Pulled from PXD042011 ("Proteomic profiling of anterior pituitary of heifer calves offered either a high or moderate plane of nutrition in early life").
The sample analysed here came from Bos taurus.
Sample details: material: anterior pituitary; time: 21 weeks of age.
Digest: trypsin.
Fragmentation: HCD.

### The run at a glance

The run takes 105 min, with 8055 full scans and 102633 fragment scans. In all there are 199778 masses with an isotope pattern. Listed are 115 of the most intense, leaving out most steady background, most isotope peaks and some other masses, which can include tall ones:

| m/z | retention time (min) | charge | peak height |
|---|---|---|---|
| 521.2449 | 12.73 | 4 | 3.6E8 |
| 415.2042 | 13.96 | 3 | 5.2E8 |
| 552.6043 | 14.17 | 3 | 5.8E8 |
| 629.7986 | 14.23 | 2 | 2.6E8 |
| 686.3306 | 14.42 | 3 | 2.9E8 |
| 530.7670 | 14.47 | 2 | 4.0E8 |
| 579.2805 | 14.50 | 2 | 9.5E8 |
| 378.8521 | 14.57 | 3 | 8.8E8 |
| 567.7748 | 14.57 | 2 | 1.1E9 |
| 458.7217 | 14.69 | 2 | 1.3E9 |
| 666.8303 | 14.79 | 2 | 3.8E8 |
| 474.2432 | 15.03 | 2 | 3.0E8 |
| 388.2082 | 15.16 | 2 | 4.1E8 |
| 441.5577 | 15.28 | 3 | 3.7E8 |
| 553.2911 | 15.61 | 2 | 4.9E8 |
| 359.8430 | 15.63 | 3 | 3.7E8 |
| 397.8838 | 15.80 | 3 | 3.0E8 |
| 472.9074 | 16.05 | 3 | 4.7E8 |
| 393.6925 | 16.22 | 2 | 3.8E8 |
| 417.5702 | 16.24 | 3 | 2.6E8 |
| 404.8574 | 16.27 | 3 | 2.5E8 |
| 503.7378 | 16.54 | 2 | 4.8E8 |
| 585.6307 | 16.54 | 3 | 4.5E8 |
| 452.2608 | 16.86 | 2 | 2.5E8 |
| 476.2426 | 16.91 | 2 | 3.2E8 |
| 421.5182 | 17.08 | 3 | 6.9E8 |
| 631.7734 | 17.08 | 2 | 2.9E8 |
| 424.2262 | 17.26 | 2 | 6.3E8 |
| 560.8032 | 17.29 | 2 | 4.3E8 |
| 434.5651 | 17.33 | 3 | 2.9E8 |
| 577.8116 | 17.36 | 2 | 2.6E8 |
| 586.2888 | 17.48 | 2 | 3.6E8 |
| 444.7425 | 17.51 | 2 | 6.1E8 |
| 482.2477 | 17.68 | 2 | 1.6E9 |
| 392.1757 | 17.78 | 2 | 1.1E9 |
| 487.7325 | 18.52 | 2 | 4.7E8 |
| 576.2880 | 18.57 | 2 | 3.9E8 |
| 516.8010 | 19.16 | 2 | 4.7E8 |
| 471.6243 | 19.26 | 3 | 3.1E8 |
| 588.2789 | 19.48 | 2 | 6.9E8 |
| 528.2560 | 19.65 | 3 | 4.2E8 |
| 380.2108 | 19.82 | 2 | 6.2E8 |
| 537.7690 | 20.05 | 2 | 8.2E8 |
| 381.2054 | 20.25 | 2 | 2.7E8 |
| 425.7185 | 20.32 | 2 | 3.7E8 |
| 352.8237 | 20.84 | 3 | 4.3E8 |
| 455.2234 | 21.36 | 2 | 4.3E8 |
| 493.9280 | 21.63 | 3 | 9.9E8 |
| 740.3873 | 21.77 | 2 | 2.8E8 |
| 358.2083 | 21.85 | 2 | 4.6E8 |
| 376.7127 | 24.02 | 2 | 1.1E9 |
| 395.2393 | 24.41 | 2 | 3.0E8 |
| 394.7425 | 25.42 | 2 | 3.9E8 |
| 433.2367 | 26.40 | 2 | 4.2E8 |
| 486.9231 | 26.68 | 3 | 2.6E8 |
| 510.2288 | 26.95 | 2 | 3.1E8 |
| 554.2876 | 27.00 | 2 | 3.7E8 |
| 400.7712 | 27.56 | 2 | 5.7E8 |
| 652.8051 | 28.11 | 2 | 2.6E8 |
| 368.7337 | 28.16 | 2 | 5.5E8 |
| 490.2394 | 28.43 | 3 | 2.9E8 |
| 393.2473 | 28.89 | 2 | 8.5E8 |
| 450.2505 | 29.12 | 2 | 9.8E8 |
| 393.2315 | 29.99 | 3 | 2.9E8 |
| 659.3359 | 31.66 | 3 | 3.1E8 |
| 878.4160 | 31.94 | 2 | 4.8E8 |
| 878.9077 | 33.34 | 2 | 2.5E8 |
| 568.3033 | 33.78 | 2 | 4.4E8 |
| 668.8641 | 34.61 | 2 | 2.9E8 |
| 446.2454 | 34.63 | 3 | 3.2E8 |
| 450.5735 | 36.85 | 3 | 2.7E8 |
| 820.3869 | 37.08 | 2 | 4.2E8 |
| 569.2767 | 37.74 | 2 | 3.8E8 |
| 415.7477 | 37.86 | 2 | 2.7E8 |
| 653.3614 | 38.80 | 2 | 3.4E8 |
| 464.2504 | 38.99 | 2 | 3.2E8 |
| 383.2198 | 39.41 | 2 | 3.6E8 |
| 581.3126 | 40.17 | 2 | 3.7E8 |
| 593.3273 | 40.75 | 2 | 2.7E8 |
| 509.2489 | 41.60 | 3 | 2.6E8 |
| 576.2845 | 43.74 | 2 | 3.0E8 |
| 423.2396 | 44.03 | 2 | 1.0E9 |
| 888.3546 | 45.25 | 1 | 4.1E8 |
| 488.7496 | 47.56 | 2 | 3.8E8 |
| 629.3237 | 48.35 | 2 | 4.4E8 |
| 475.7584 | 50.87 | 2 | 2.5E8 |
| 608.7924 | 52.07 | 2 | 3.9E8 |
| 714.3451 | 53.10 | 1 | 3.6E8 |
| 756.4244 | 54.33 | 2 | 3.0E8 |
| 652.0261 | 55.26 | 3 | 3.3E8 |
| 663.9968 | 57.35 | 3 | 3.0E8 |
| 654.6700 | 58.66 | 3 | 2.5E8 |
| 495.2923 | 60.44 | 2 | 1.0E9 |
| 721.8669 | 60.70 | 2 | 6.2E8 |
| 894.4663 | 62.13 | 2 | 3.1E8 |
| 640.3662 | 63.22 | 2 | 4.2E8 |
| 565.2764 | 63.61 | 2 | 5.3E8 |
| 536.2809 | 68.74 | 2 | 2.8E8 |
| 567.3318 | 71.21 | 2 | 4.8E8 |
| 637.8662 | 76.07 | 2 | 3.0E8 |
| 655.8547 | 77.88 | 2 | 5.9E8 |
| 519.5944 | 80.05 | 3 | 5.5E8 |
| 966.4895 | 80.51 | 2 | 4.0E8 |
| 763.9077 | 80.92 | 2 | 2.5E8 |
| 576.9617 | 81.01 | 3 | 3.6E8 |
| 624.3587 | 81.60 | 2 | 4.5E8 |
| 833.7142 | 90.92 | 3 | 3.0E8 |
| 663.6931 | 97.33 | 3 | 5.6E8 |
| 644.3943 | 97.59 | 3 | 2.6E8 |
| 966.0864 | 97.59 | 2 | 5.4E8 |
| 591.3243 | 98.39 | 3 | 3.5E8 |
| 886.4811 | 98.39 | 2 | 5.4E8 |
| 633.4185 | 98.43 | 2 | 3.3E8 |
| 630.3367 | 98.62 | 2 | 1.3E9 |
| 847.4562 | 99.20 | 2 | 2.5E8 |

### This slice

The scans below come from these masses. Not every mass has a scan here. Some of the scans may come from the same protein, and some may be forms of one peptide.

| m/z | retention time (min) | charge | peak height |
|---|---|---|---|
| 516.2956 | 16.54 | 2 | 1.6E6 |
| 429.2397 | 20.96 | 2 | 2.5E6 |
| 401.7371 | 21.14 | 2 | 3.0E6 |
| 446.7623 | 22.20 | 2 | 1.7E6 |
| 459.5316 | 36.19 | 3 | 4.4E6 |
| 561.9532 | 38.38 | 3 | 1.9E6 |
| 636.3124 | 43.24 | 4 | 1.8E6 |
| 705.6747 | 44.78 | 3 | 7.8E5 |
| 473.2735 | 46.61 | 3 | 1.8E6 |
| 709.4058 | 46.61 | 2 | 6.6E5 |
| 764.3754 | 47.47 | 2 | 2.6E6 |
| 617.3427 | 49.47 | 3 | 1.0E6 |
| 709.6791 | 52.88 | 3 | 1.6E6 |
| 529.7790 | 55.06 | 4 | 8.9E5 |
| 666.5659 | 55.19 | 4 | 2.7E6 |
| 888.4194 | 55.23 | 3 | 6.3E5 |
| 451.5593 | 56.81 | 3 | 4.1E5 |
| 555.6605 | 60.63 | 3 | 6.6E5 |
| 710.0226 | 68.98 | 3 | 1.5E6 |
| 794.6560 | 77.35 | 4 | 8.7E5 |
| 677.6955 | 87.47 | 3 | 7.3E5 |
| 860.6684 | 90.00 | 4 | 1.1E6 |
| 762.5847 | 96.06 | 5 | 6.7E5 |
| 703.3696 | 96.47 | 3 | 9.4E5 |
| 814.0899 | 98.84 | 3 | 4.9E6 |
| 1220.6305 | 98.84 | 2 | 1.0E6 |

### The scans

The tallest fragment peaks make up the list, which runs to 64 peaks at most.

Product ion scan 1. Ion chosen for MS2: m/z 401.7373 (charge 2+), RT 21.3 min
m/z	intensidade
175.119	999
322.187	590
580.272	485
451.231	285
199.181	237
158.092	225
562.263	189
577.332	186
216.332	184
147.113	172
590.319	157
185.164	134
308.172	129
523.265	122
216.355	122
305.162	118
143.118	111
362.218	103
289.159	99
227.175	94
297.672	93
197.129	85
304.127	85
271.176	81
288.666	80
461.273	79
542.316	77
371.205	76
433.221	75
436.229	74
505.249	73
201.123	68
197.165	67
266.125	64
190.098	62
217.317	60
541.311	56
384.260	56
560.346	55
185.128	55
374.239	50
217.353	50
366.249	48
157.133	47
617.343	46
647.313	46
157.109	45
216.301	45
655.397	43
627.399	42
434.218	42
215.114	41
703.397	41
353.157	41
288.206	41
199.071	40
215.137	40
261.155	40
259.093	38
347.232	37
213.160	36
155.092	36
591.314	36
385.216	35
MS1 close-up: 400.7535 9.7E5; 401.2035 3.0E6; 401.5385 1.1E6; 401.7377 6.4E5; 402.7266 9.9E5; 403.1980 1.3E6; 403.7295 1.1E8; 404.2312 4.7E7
Marked peaks:
- y1, 147.11
- a2, 185.16
- b2, 213.16
- y3, 261.16
- y4, 374.24
- b5, 542.32
- y6, 590.32
- y7, 703.40
Potential peptides:
* VLSELGGK, probability 55%
Protein: Isoleucine--tRNA ligase, mitochondrial (IARS2, G3MWG4), if the peptide is right

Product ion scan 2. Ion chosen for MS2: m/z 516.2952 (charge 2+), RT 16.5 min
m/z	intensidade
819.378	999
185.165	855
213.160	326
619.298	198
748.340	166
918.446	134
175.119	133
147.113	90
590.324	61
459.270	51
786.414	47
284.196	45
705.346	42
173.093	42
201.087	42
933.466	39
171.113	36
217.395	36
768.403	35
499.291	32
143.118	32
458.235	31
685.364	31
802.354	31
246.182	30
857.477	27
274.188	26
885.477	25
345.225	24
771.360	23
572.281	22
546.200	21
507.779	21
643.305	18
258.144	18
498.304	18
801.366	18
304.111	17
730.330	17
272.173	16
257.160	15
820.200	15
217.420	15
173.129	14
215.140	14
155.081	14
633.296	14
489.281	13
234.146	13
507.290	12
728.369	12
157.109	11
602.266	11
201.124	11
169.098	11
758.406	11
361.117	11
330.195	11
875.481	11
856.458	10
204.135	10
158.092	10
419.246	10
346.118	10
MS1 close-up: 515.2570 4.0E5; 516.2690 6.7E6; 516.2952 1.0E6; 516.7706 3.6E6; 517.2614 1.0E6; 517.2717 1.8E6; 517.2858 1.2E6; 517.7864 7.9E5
Marked peaks:
- y1, 147.11
- y2, 246.18
- b4, 458.24
- precursor-H2O²⁺, 507.29
- precursor-NH3²⁺, 507.78
- b6, 572.28
- b7, 685.36
- b8-H2O, 768.40
- b8, 786.41
- y9-H2O, 857.48
- y9, 875.48
- b9, 885.48
Potential peptides:
* RSVDGGLTVK, probability 90%
Protein: Afadin (AFDN, A0A3Q1M9W3)
Another precursor seems to contribute: IVAEC(+57.02)NAVR (2+, m/z 516.27): y1 175.12, b2 213.16, y2 274.19, b3 284.20, y3 345.23, y4 459.27, y5 619.30, y6 748.34, y7 819.38, y8 918.45

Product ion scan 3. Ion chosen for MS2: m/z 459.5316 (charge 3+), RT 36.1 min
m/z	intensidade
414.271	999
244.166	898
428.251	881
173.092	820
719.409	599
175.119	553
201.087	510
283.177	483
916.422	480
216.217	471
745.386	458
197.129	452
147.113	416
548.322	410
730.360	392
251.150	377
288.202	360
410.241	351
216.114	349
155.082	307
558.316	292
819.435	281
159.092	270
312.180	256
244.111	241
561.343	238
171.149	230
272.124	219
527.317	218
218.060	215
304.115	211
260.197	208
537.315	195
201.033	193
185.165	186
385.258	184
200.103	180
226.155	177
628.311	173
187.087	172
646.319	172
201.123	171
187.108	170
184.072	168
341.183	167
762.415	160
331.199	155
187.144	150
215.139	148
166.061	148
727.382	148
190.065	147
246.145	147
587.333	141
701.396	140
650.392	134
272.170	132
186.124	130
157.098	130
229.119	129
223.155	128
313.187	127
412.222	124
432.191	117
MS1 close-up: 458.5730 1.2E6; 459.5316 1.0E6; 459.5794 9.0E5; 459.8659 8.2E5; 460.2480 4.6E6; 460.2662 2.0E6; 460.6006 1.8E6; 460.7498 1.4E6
Marked peaks:
- immonium W, 159.09
- y1, 175.12
- a2, 190.07
- b2, 218.06
- y2, 312.18
- y4, 558.32
- y6, 730.36
- y8, 916.42
Potential peptides:
* GC(+57.02)GWGEGDFVHR, probability 90%
Protein: EPM2A interacting protein 1 (EPM2AIP1, A0AAA9T2N9)
Another precursor seems to contribute: VGDVYIPR (2+, m/z 459.76): b2 157.10, b3 272.12, y2 272.17, y3 385.26, y4 548.32, y6 762.42, y7 819.44

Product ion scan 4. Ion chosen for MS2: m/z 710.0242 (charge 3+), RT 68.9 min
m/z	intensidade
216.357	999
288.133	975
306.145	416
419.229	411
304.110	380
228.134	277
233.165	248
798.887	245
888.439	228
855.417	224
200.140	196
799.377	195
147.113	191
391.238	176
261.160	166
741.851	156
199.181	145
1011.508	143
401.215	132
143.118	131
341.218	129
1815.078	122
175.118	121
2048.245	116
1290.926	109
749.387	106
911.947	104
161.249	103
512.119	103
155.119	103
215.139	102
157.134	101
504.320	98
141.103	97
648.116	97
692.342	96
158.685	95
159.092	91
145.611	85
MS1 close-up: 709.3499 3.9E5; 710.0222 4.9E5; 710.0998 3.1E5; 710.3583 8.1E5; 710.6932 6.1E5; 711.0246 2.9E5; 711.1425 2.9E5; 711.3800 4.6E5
Marked peaks:
- y1, 147.11
- b3-H2O, 288.13
- b3, 306.15
- int LIN, 341.22
- b4-H2O, 401.22
- b4, 419.23
- y13²⁺, 741.85
- b14-H2O²⁺, 749.39
- y14²⁺, 798.89
- y15²⁺, 855.42
- y16²⁺, 911.95
- y8, 1011.51
Potential peptides:
* GTFLINLEGGDIREESSYK, probability 90%
Protein: Isoleucine--tRNA ligase, mitochondrial (IARS2, G3MWG4)

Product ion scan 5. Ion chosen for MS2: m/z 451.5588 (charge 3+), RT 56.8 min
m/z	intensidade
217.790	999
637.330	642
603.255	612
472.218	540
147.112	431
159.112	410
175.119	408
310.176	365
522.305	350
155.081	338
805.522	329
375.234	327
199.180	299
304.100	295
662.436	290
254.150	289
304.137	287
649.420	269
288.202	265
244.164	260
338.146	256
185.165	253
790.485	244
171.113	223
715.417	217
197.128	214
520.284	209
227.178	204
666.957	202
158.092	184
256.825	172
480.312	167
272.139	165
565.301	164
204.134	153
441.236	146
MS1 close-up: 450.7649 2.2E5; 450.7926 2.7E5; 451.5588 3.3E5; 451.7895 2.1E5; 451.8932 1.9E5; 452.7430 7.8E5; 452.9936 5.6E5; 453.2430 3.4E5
Marked peaks:
- y1-NH3, 158.09
- y1, 175.12
- b2, 272.14
- y2, 288.20
- y3, 375.23
- y7²⁺, 441.24
- b4, 472.22
- y4, 522.31
- b5, 603.26
- y5, 637.33
Potential peptides:
* DRAEMIDFSIR, probability 99%
Protein: Junctional adhesion molecule B (JAM2, A4IFI9)

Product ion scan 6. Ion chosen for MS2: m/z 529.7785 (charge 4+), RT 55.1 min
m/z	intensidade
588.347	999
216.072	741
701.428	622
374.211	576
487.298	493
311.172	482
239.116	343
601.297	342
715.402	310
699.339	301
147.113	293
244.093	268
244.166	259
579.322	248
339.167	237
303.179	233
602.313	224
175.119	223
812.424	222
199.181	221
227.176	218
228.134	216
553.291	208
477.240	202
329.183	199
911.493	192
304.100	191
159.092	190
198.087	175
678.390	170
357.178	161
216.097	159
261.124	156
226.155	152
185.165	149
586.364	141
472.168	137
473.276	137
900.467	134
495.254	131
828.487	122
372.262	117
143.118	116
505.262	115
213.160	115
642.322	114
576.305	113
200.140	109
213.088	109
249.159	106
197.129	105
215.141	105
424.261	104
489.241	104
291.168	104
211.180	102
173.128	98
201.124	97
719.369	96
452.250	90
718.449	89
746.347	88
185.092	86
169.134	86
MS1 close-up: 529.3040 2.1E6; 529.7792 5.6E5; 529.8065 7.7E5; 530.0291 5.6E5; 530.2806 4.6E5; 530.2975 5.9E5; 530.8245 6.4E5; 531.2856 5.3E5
Marked peaks:
- y1, 147.11
- y2-H2O, 226.16
- y2, 244.17
- y3, 372.26
- b3, 374.21
- int PDGSD, 472.17
- int PYLV, 473.28
- b4, 487.30
- y9²⁺, 495.25
- b5, 586.36
- y11²⁺, 601.30
- b6, 715.40
- b7, 828.49
Potential peptides:
* LPYLVELSPDGSDSRDKPK, probability 99%
Protein: Afadin (AFDN, A0A3Q1M9W3)

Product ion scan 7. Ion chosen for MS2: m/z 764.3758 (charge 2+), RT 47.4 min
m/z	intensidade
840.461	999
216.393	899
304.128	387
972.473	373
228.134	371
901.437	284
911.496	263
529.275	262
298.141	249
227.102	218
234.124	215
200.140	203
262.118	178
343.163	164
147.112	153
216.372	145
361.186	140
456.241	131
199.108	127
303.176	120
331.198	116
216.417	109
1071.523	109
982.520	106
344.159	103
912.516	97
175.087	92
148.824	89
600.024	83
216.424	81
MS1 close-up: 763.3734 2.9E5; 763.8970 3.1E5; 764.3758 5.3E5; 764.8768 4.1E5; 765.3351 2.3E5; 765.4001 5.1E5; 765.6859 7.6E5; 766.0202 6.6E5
Marked peaks:
- int PEA, 298.14
- y2, 303.18
- y4, 529.28
- y7, 840.46
- y8, 911.50
Potential peptides:
* GDFPEAAPLTPEQR, probability 90%
Protein: EPM2A interacting protein 1 (EPM2AIP1, A0AAA9T2N9)

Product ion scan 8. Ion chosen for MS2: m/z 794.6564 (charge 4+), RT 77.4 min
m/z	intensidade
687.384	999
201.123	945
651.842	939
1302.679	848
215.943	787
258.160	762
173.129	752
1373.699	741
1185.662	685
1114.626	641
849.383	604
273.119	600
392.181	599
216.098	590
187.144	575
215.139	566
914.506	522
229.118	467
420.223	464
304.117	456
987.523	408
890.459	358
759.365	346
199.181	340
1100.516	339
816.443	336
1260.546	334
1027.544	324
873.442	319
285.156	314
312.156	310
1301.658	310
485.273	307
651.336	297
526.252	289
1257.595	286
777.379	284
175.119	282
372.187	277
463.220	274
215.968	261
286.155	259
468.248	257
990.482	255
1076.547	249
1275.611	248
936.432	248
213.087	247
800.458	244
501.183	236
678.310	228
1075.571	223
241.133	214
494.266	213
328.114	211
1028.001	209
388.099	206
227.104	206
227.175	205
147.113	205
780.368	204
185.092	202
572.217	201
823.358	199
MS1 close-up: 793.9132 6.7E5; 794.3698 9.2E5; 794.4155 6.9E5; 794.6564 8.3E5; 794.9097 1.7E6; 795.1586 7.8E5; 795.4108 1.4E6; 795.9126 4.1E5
Marked peaks:
- a2, 173.13
- y1, 175.12
- b2, 201.12
- b4, 372.19
- b5-NH3, 468.25
- b5, 485.27
- y9²⁺, 494.27
- y8-NH3, 873.44
- y8, 890.46
- y9, 987.52
- y20²⁺, 1076.55
Potential peptides:
* SLGNIIDPDVVINGGQDHSKEPPYGADVLR, probability 60%
Protein: Isoleucine--tRNA ligase, mitochondrial (IARS2, G3MWG4), if the peptide is right

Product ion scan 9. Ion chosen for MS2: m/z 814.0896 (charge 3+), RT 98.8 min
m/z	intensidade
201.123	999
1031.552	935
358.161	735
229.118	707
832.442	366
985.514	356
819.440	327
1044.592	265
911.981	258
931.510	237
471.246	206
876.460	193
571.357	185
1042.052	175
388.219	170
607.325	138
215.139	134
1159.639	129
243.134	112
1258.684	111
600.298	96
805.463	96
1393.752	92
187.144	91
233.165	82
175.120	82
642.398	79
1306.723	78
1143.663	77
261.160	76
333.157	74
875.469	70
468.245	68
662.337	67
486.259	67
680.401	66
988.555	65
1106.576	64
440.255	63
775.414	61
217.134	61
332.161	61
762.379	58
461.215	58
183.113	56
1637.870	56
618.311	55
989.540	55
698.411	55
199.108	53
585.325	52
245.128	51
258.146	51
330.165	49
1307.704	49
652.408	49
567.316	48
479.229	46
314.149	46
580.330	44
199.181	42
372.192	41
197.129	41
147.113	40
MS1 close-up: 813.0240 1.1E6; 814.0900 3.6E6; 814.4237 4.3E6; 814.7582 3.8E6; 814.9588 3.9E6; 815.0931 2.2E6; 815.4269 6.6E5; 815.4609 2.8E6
Marked peaks:
- y1, 175.12
- a2, 201.12
- int LE-CO, 215.14
- int PF-CO, 217.13
- b2, 229.12
- int LF-CO, 233.17
- int LE, 243.13
- int PF, 245.13
- int LF, 261.16
- int PFS-H2O, 314.15
- a3, 330.17
- int PFS, 332.16
- int FAN, 333.16
- b3, 358.16
- b4, 471.25
- int PFSF, 479.23
- y5, 571.36
- y10²⁺, 580.33
- b5-H2O, 600.30
- int PFSFK, 607.33
- b5, 618.31
- y6, 642.40
- y7, 805.46
- y14²⁺, 819.44
- y15²⁺, 876.46
- y16²⁺, 911.98
- y17²⁺, 985.51
- y9, 1031.55
- y18²⁺, 1042.05
- y19²⁺, 1106.58
- y10, 1159.64
- y11, 1306.72
- y12, 1393.75
- y14, 1637.87
Potential peptides:
* DLELFANPFSFKPEYAPISVR, probability 99%
Protein: EPM2A interacting protein 1 (EPM2AIP1, A0AAA9T2N9)

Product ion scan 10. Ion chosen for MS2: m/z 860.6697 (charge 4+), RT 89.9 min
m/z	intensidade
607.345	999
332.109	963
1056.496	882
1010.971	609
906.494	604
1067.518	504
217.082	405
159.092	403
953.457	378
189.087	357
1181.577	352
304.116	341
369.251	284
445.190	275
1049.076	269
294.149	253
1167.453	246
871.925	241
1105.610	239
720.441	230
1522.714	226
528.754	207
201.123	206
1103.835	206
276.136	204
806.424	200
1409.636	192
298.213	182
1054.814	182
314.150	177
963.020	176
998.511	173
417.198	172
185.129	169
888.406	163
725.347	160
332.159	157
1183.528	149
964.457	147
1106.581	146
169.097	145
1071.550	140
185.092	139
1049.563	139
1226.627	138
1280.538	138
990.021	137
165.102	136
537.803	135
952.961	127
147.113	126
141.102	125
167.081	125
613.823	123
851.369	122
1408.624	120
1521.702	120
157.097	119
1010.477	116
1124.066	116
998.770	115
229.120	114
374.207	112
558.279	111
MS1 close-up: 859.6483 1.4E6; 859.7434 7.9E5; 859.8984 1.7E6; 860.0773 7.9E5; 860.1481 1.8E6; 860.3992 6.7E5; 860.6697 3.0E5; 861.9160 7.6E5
Marked peaks:
- y1, 147.11
- immonium W, 159.09
- a2, 189.09
- b2, 217.08
- int IPY, 374.21
- y9²⁺, 537.80
- y5, 607.35
- b12-H2O, 1167.45
- b13-H2O, 1280.54
Potential peptides:
* ESGSSWHGGQDGLYEYLRPSGTPAWIPYLSK with an M+1 precursor, probability 60%
Protein: Aldehyde dehydrogenase family 16 member A1 (ALDH16A1, A6QR56), if the peptide is right

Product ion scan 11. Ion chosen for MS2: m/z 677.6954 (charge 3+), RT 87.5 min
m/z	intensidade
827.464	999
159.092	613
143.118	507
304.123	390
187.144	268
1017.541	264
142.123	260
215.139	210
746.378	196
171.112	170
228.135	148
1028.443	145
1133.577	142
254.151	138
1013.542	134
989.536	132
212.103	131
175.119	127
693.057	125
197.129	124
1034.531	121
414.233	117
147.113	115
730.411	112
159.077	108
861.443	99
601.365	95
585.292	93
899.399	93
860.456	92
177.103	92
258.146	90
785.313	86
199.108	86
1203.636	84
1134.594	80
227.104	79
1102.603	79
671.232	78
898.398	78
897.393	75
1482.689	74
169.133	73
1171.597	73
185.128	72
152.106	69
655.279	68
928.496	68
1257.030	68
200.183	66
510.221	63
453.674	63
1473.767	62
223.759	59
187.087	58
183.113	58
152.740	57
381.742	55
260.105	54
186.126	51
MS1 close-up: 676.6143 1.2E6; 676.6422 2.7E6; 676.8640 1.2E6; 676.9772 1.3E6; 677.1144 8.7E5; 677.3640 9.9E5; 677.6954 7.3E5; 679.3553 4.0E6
Marked peaks:
- immonium W, 159.09
- y1, 175.12
- y7²⁺, 414.23
- y5, 601.37
- y6, 730.41
- b6, 746.38
- y7, 827.46
- b16²⁺, 928.50
- y8, 1013.54
- b9, 1017.54
- y10, 1171.60
- b10, 1203.64
Potential peptides:
* YRESPLISAWPEELIAR with an M+1 precursor, probability 90%
Protein: GDH/6PGL endoplasmic bifunctional protein (SPSB1, A0AAA9SPV0)

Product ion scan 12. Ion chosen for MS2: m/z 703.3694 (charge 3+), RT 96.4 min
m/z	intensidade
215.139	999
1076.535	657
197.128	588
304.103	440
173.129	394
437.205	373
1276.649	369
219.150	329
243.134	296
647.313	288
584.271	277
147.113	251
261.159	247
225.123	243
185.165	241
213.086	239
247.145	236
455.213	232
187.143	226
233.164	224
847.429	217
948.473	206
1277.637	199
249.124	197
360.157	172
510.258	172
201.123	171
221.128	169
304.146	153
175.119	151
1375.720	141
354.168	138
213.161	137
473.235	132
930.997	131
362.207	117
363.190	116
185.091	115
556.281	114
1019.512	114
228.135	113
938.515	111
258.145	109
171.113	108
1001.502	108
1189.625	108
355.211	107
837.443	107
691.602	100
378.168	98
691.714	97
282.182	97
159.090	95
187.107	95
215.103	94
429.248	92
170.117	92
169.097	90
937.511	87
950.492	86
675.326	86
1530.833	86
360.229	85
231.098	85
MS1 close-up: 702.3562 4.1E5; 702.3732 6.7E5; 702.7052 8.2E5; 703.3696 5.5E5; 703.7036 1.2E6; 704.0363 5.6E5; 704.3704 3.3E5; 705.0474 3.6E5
Marked peaks:
- y1, 147.11
- a2, 215.14
- b2-H2O, 225.12
- b2, 243.13
- int SIG, 258.15
- b3-H2O, 354.17
- int ETF-H2O, 360.16
- int FLV, 360.23
- int TFL, 362.21
- y3, 363.19
- int ETF, 378.17
- b4-H2O, 455.21
- y4, 510.26
- y5, 647.31
- y7, 847.43
- y8, 948.47
- y9-H2O, 1001.50
- y9, 1019.51
- y10, 1076.54
- y11, 1189.63
- y12, 1276.65
- y13, 1375.72
Potential peptides:
* EIETFLVSIGATTVHFTDK, probability 99%
Protein: EPM2A interacting protein 1 (EPM2AIP1, A0AAA9T2N9)

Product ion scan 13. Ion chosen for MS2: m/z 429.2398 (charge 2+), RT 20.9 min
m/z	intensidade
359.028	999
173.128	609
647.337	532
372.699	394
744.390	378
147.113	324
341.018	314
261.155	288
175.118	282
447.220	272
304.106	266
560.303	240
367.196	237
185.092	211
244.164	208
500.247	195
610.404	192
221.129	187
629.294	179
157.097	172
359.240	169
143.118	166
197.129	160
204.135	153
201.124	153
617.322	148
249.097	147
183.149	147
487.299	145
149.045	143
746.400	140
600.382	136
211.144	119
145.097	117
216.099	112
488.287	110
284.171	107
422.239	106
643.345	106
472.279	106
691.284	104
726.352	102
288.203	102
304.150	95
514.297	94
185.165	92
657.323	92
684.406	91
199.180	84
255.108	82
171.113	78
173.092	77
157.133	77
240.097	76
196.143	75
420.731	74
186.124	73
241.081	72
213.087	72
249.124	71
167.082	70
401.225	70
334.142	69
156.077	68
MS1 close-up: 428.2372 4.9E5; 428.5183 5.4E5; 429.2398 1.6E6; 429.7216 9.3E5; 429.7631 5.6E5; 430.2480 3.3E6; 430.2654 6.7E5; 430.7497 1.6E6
Marked peaks:
- y1, 147.11
- a2, 183.15
- b2, 211.14
- y2, 261.16
- y7²⁺, 372.70
- precursor-NH3²⁺, 420.73
- y4, 447.22
- y5, 560.30
- y6, 647.34
- y7, 744.39
Potential peptides:
* IPSIGENK, probability 99%
Protein: Arginine--tRNA ligase, cytoplasmic (RARS1, A7YW98)

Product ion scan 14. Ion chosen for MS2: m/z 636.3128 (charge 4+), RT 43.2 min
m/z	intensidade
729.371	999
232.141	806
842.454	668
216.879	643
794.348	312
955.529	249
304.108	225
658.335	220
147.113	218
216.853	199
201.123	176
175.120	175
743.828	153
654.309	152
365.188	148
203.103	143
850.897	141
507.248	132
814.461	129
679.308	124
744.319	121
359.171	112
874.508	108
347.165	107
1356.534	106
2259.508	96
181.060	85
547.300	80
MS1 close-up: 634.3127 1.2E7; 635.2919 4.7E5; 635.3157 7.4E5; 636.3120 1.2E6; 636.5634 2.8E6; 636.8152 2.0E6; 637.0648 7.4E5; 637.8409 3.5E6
Marked peaks:
- y1, 175.12
- y2, 232.14
- y3, 347.17
- b6²⁺, 365.19
- b5, 658.34
- y12²⁺, 679.31
- b6, 729.37
- y13²⁺, 743.83
- y14²⁺, 794.35
- a7, 814.46
- b7, 842.45
- y15²⁺, 850.90
- b8, 955.53
Potential peptides:
* RPEFQALLTESESEHGERVN(+0.98)GR, probability 90%
Protein: EPM2A interacting protein 1 (EPM2AIP1, A0AAA9T2N9)

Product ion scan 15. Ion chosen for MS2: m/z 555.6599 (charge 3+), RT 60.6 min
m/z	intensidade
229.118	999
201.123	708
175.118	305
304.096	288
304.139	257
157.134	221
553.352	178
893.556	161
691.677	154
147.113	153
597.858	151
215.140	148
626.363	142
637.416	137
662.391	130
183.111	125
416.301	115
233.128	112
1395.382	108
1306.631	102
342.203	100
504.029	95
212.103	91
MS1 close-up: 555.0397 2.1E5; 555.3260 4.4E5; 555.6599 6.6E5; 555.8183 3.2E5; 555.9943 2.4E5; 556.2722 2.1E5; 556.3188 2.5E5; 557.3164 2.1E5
Marked peaks:
- y1, 147.11
- a2, 201.12
- int GPG, 212.10
- b2, 229.12
- b3, 342.20
- y3, 416.30
- y4, 553.35
- y10²⁺, 597.86
- y11²⁺, 626.36
- y7, 893.56
Potential peptides:
* VEIAGPGFINIHLRK with an M+1 precursor, probability 99%
Protein: Arginine--tRNA ligase, cytoplasmic (RARS1, A7YW98)

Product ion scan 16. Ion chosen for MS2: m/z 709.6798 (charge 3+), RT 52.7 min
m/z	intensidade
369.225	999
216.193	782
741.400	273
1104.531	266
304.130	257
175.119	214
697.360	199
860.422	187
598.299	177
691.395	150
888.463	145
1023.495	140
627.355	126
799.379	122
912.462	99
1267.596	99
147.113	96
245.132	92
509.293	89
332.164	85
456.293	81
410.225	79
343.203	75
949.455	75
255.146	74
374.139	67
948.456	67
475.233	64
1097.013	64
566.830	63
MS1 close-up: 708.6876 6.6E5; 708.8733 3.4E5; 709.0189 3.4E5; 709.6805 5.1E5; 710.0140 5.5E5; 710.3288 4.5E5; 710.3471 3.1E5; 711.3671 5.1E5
Marked peaks:
- y1, 175.12
- y2-NH3, 255.15
- b3, 343.20
- y3, 369.23
- b4, 456.29
- y5, 598.30
- b6, 627.36
- y6, 697.36
- b7, 741.40
- y7, 860.42
- b8, 888.46
- y8, 1023.50
- b10, 1104.53
- b11, 1267.60
Potential peptides:
* RSVLGNNFSEYYVNDPPR, probability 99%
Protein: GTP cyclohydrolase 1 feedback regulatory protein (GCHFR, Q32L41)

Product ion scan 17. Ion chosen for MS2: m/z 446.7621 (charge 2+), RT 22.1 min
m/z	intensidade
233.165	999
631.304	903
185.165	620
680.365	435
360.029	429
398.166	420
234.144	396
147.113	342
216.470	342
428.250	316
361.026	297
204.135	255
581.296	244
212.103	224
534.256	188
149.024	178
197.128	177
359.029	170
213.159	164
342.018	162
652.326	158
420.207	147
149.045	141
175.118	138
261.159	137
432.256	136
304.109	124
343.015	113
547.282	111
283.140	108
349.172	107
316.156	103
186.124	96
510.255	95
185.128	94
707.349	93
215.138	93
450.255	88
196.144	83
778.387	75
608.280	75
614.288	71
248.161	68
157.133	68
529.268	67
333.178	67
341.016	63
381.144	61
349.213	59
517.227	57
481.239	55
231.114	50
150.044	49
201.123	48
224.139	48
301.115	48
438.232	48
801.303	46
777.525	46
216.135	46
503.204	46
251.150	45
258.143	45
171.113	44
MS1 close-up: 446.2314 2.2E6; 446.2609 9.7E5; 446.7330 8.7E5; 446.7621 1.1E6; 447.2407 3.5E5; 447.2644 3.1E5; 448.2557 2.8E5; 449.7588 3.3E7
Marked peaks:
- y1, 147.11
- a2, 185.17
- b2, 213.16
- y2, 248.16
- y4, 450.26
- y5, 581.30
- y6, 680.37
Potential peptides:
* VIVMTTTK, probability 99%
Protein: Isoleucine--tRNA ligase, mitochondrial (IARS2, G3MWG4)
Another precursor seems to contribute: LFPNADSK (2+, m/z 446.23): y2 234.14, b2 261.16, y3 349.17, y4 420.21, y5 534.26, y6 631.30

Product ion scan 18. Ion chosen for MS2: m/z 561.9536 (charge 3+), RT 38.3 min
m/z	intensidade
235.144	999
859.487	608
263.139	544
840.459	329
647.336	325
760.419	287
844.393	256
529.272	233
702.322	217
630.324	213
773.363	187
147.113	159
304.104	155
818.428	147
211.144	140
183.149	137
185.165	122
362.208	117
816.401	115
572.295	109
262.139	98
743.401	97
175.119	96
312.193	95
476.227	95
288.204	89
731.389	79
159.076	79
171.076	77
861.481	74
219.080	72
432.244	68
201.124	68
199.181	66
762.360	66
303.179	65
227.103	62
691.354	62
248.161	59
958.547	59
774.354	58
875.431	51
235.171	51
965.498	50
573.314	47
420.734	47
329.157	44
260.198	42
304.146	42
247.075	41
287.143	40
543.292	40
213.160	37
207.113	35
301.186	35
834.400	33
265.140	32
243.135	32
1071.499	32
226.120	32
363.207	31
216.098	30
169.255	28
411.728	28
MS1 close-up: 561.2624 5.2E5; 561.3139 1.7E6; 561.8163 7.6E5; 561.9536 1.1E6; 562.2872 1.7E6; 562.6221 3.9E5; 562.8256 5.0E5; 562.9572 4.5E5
Relative to scan 7, this peptide measures about 156.10 Da heavier. The peaks in common include that scan's y2, y4 and y7.
Marked peaks:
- y1, 175.12
- y4²⁺, 265.14
- b5²⁺, 287.14
- y2, 303.18
- int PLT, 312.19
- b3, 329.16
- y7-H2O²⁺, 411.73
- y7²⁺, 420.73
- b4, 476.23
- y4, 529.27
- y5, 630.32
- b6, 702.32
- y6, 743.40
- b7, 773.36
- a8, 816.40
- y7, 840.46
- b8, 844.39
- y9-NH3, 965.50
Potential peptides:
* RGDFPEAAPLTPEQR, probability 99%
Protein: EPM2A interacting protein 1 (EPM2AIP1, A0AAA9T2N9)

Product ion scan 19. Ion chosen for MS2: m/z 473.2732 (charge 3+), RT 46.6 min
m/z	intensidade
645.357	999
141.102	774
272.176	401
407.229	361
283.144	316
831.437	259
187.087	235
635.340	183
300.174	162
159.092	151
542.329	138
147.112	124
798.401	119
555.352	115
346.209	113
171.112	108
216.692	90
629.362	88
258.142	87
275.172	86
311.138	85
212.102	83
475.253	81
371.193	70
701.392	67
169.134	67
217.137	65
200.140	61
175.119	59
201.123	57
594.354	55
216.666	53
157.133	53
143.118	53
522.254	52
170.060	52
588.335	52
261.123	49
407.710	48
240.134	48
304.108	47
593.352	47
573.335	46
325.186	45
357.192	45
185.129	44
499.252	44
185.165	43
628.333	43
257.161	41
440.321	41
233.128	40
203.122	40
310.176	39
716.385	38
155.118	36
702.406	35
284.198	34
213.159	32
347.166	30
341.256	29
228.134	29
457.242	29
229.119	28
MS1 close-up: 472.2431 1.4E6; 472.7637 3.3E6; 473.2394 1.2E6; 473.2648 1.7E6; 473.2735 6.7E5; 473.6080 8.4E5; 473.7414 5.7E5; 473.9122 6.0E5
Marked peaks:
- y1, 147.11
- y2-H2O, 200.14
- y2-NH3, 201.12
- int PNI, 325.19
- b3, 341.26
- b4, 440.32
- y5, 542.33
- b5, 555.35
- y6, 629.36
- y12²⁺, 645.36
- b6, 702.41
- y7, 716.39
Potential peptides:
* KVIVDFSSPNIAK, probability 99%
Protein: Arginine--tRNA ligase, cytoplasmic (RARS1, A7YW98)
Another precursor seems to contribute: LWGLEAQK (2+, m/z 472.76): y2 275.17, y3 346.21, b3 357.19, y4 475.25, y5 588.34, y7 831.44

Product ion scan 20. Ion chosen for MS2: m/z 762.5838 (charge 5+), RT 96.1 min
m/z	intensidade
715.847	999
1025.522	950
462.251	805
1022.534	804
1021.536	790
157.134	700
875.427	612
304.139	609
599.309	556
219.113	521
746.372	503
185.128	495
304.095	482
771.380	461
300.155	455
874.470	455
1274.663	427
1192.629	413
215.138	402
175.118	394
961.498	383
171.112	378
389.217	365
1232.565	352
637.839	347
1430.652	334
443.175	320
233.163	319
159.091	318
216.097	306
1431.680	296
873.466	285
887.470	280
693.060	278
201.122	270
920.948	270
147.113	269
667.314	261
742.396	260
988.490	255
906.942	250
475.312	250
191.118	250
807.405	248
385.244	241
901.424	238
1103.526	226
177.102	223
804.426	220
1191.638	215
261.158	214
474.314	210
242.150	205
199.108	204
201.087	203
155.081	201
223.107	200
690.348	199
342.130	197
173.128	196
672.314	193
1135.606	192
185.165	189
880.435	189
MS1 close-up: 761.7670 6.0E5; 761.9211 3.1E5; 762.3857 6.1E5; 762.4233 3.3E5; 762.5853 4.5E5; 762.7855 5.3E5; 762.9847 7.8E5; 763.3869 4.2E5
Marked peaks:
- a2, 157.13
- immonium W, 159.09
- y1, 175.12
- b2, 185.13
- b3, 300.16
- int PTED, 443.18
- y4, 462.25
- y5, 599.31
- y11²⁺, 667.31
- y12²⁺, 715.85
- y6, 746.37
- y7, 875.43
- b15²⁺, 887.47
- y8, 988.49
- b17²⁺, 1025.52
- y9, 1103.53
- y10, 1232.57
- y12, 1430.65
Potential peptides:
* LADIIQHWNANRLDLFEISQPTEDLEFHGVMR with an M+1 precursor, probability 90%
Protein: Afadin (AFDN, A0A3Q1M9W3)

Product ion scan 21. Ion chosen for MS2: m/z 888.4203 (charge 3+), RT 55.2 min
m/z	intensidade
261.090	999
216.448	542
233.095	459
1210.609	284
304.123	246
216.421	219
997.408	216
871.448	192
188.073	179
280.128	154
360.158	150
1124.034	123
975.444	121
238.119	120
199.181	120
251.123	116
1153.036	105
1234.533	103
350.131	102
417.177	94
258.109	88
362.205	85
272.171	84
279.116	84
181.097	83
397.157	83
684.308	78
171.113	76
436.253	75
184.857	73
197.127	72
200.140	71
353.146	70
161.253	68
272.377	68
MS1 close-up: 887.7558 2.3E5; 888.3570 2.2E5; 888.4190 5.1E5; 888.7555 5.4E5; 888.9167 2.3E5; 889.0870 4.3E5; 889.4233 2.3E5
Marked peaks:
- int LG, 171.11
- a2, 233.10
- b2, 261.09
- b3, 360.16
- y4, 362.21
- b4, 417.18
- y8, 871.45
- y18²⁺, 975.44
- y21²⁺, 1124.03
- y11, 1210.61
Potential peptides:
* MEVGPTVVGDEHSDPELMQHLGASK, probability 90%
Protein: GTP cyclohydrolase 1 feedback regulatory protein (GCHFR, Q32L41)

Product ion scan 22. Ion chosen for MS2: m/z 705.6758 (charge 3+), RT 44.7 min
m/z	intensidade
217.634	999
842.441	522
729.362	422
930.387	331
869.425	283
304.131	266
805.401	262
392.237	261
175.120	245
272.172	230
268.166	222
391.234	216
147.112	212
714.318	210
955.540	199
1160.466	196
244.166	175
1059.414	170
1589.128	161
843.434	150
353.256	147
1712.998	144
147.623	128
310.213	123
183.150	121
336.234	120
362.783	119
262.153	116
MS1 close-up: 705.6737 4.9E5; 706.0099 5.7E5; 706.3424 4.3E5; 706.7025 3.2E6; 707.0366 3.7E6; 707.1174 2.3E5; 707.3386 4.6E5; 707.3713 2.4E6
Relative to scan 14, the neutral mass is about 427.22 Da lighter. Recurring here: that scan's b6, b7, b8 and y1.
Marked peaks:
- y1, 175.12
- y6, 714.32
- b6, 729.36
- b7, 842.44
- b15-NH3²⁺, 869.43
- y8, 930.39
- b8, 955.54
- y9, 1059.41
- y10, 1160.47
Potential peptides:
* RPEFQALLTESESEHGER, probability 90%
Protein: EPM2A interacting protein 1 (EPM2AIP1, A0AAA9T2N9)

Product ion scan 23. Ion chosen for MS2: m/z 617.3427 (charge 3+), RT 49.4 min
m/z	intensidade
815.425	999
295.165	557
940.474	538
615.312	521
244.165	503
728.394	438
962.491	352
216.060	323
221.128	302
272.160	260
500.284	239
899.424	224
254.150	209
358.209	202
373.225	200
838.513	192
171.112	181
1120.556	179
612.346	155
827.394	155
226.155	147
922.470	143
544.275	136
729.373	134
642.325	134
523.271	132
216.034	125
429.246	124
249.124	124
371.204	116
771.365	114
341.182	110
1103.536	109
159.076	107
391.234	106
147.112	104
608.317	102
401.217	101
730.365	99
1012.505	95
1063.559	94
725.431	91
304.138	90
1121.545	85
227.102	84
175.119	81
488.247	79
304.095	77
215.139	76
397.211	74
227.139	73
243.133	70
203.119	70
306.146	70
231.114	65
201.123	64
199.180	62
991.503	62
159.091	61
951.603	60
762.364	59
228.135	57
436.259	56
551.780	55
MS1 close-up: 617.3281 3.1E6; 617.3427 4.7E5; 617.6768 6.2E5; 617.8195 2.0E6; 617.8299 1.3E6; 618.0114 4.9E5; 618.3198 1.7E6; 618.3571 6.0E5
Marked peaks:
- y1, 147.11
- y3, 371.20
- y5, 612.35
- b5, 642.33
- y6, 725.43
- b6, 771.37
- y7, 838.51
- b7, 899.42
- y8, 951.60
- b8, 1012.51
Potential peptides:
* RQELDEQILLLQHSK, probability 90%
Protein: Paralemmin 2 (PALM2, A0ABI0P5V1)
Another precursor seems to contribute: LGTFSLDAANPK (2+, m/z 617.33): b2 171.11, y2 244.17, b3 272.16, y3 358.21, y4 429.25, y5 500.28, y6 615.31, y7 728.39, y8 815.43, y9 962.49

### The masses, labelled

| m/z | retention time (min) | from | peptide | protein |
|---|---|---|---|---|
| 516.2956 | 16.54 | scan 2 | RSVDGGLTVK | AFDN |
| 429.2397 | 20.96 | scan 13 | IPSIGENK | RARS1 |
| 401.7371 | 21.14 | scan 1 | VLSELGGK (uncertain) | IARS2, if the peptide is right |
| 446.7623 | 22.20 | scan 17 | VIVMTTTK | IARS2 |
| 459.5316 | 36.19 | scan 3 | GC(+57.02)GWGEGDFVHR | EPM2AIP1 |
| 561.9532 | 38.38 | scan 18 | RGDFPEAAPLTPEQR | EPM2AIP1 |
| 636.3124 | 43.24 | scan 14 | RPEFQALLTESESEHGERVN(+0.98)GR | EPM2AIP1 |
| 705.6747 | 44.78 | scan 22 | RPEFQALLTESESEHGER | EPM2AIP1 |
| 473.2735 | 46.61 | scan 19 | KVIVDFSSPNIAK | RARS1 |
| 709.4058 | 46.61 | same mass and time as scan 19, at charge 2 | KVIVDFSSPNIAK | RARS1 |
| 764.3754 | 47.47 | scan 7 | GDFPEAAPLTPEQR | EPM2AIP1 |
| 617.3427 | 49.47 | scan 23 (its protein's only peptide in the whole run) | RQELDEQILLLQHSK | PALM2 (rests on one peptide) |
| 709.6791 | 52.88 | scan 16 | RSVLGNNFSEYYVNDPPR | GCHFR |
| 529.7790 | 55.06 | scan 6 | LPYLVELSPDGSDSRDKPK | AFDN |
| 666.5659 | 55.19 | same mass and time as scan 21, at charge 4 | MEVGPTVVGDEHSDPELMQHLGASK | GCHFR |
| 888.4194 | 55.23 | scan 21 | MEVGPTVVGDEHSDPELMQHLGASK | GCHFR |
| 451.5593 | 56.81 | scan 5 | DRAEMIDFSIR | JAM2 |
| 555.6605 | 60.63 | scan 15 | VEIAGPGFINIHLRK with an M+1 precursor | RARS1 |
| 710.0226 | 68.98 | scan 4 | GTFLINLEGGDIREESSYK | IARS2 |
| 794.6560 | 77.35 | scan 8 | SLGNIIDPDVVINGGQDHSKEPPYGADVLR (uncertain) | IARS2, if the peptide is right |
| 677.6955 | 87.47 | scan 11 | YRESPLISAWPEELIAR with an M+1 precursor | SPSB1 |
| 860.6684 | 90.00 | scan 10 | ESGSSWHGGQDGLYEYLRPSGTPAWIPYLSK with an M+1 precursor (uncertain) | ALDH16A1, if the peptide is right |
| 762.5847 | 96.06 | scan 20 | LADIIQHWNANRLDLFEISQPTEDLEFHGVMR with an M+1 precursor | AFDN |
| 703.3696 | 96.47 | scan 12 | EIETFLVSIGATTVHFTDK | EPM2AIP1 |
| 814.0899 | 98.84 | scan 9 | DLELFANPFSFKPEYAPISVR | EPM2AIP1 |
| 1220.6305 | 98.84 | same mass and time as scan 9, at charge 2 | DLELFANPFSFKPEYAPISVR | EPM2AIP1 |

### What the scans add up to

- Scans 2, 6 and 20: 3 peptides of Afadin (AFDN, A0A3Q1M9W3). These scans cover residues 13-44, 385-403 and 497-506 of its 1836 residues.
- Scans 3, 7, 9, 12, 14, 18 and 22: 7 peptides of EPM2A interacting protein 1 (EPM2AIP1, A0AAA9T2N9). These scans cover residues 83-97, 113-124, 316-337, 358-376 and 485-505 of its 608 residues.
- Scans 4 and 17: 2 peptides of Isoleucine--tRNA ligase, mitochondrial (IARS2, G3MWG4). These scans cover residues 958-984 of its 1012 residues. Scans 1 and 8 may belong here too.
- Scans 13, 15 and 19: 3 peptides of Arginine--tRNA ligase, cytoplasmic (RARS1, A7YW98). These scans cover residues 154-168 and 185-205 of its 660 residues.
- Scans 16 and 21: 2 peptides of GTP cyclohydrolase 1 feedback regulatory protein (GCHFR, Q32L41). These scans cover residues 12-54 of its 84 residues.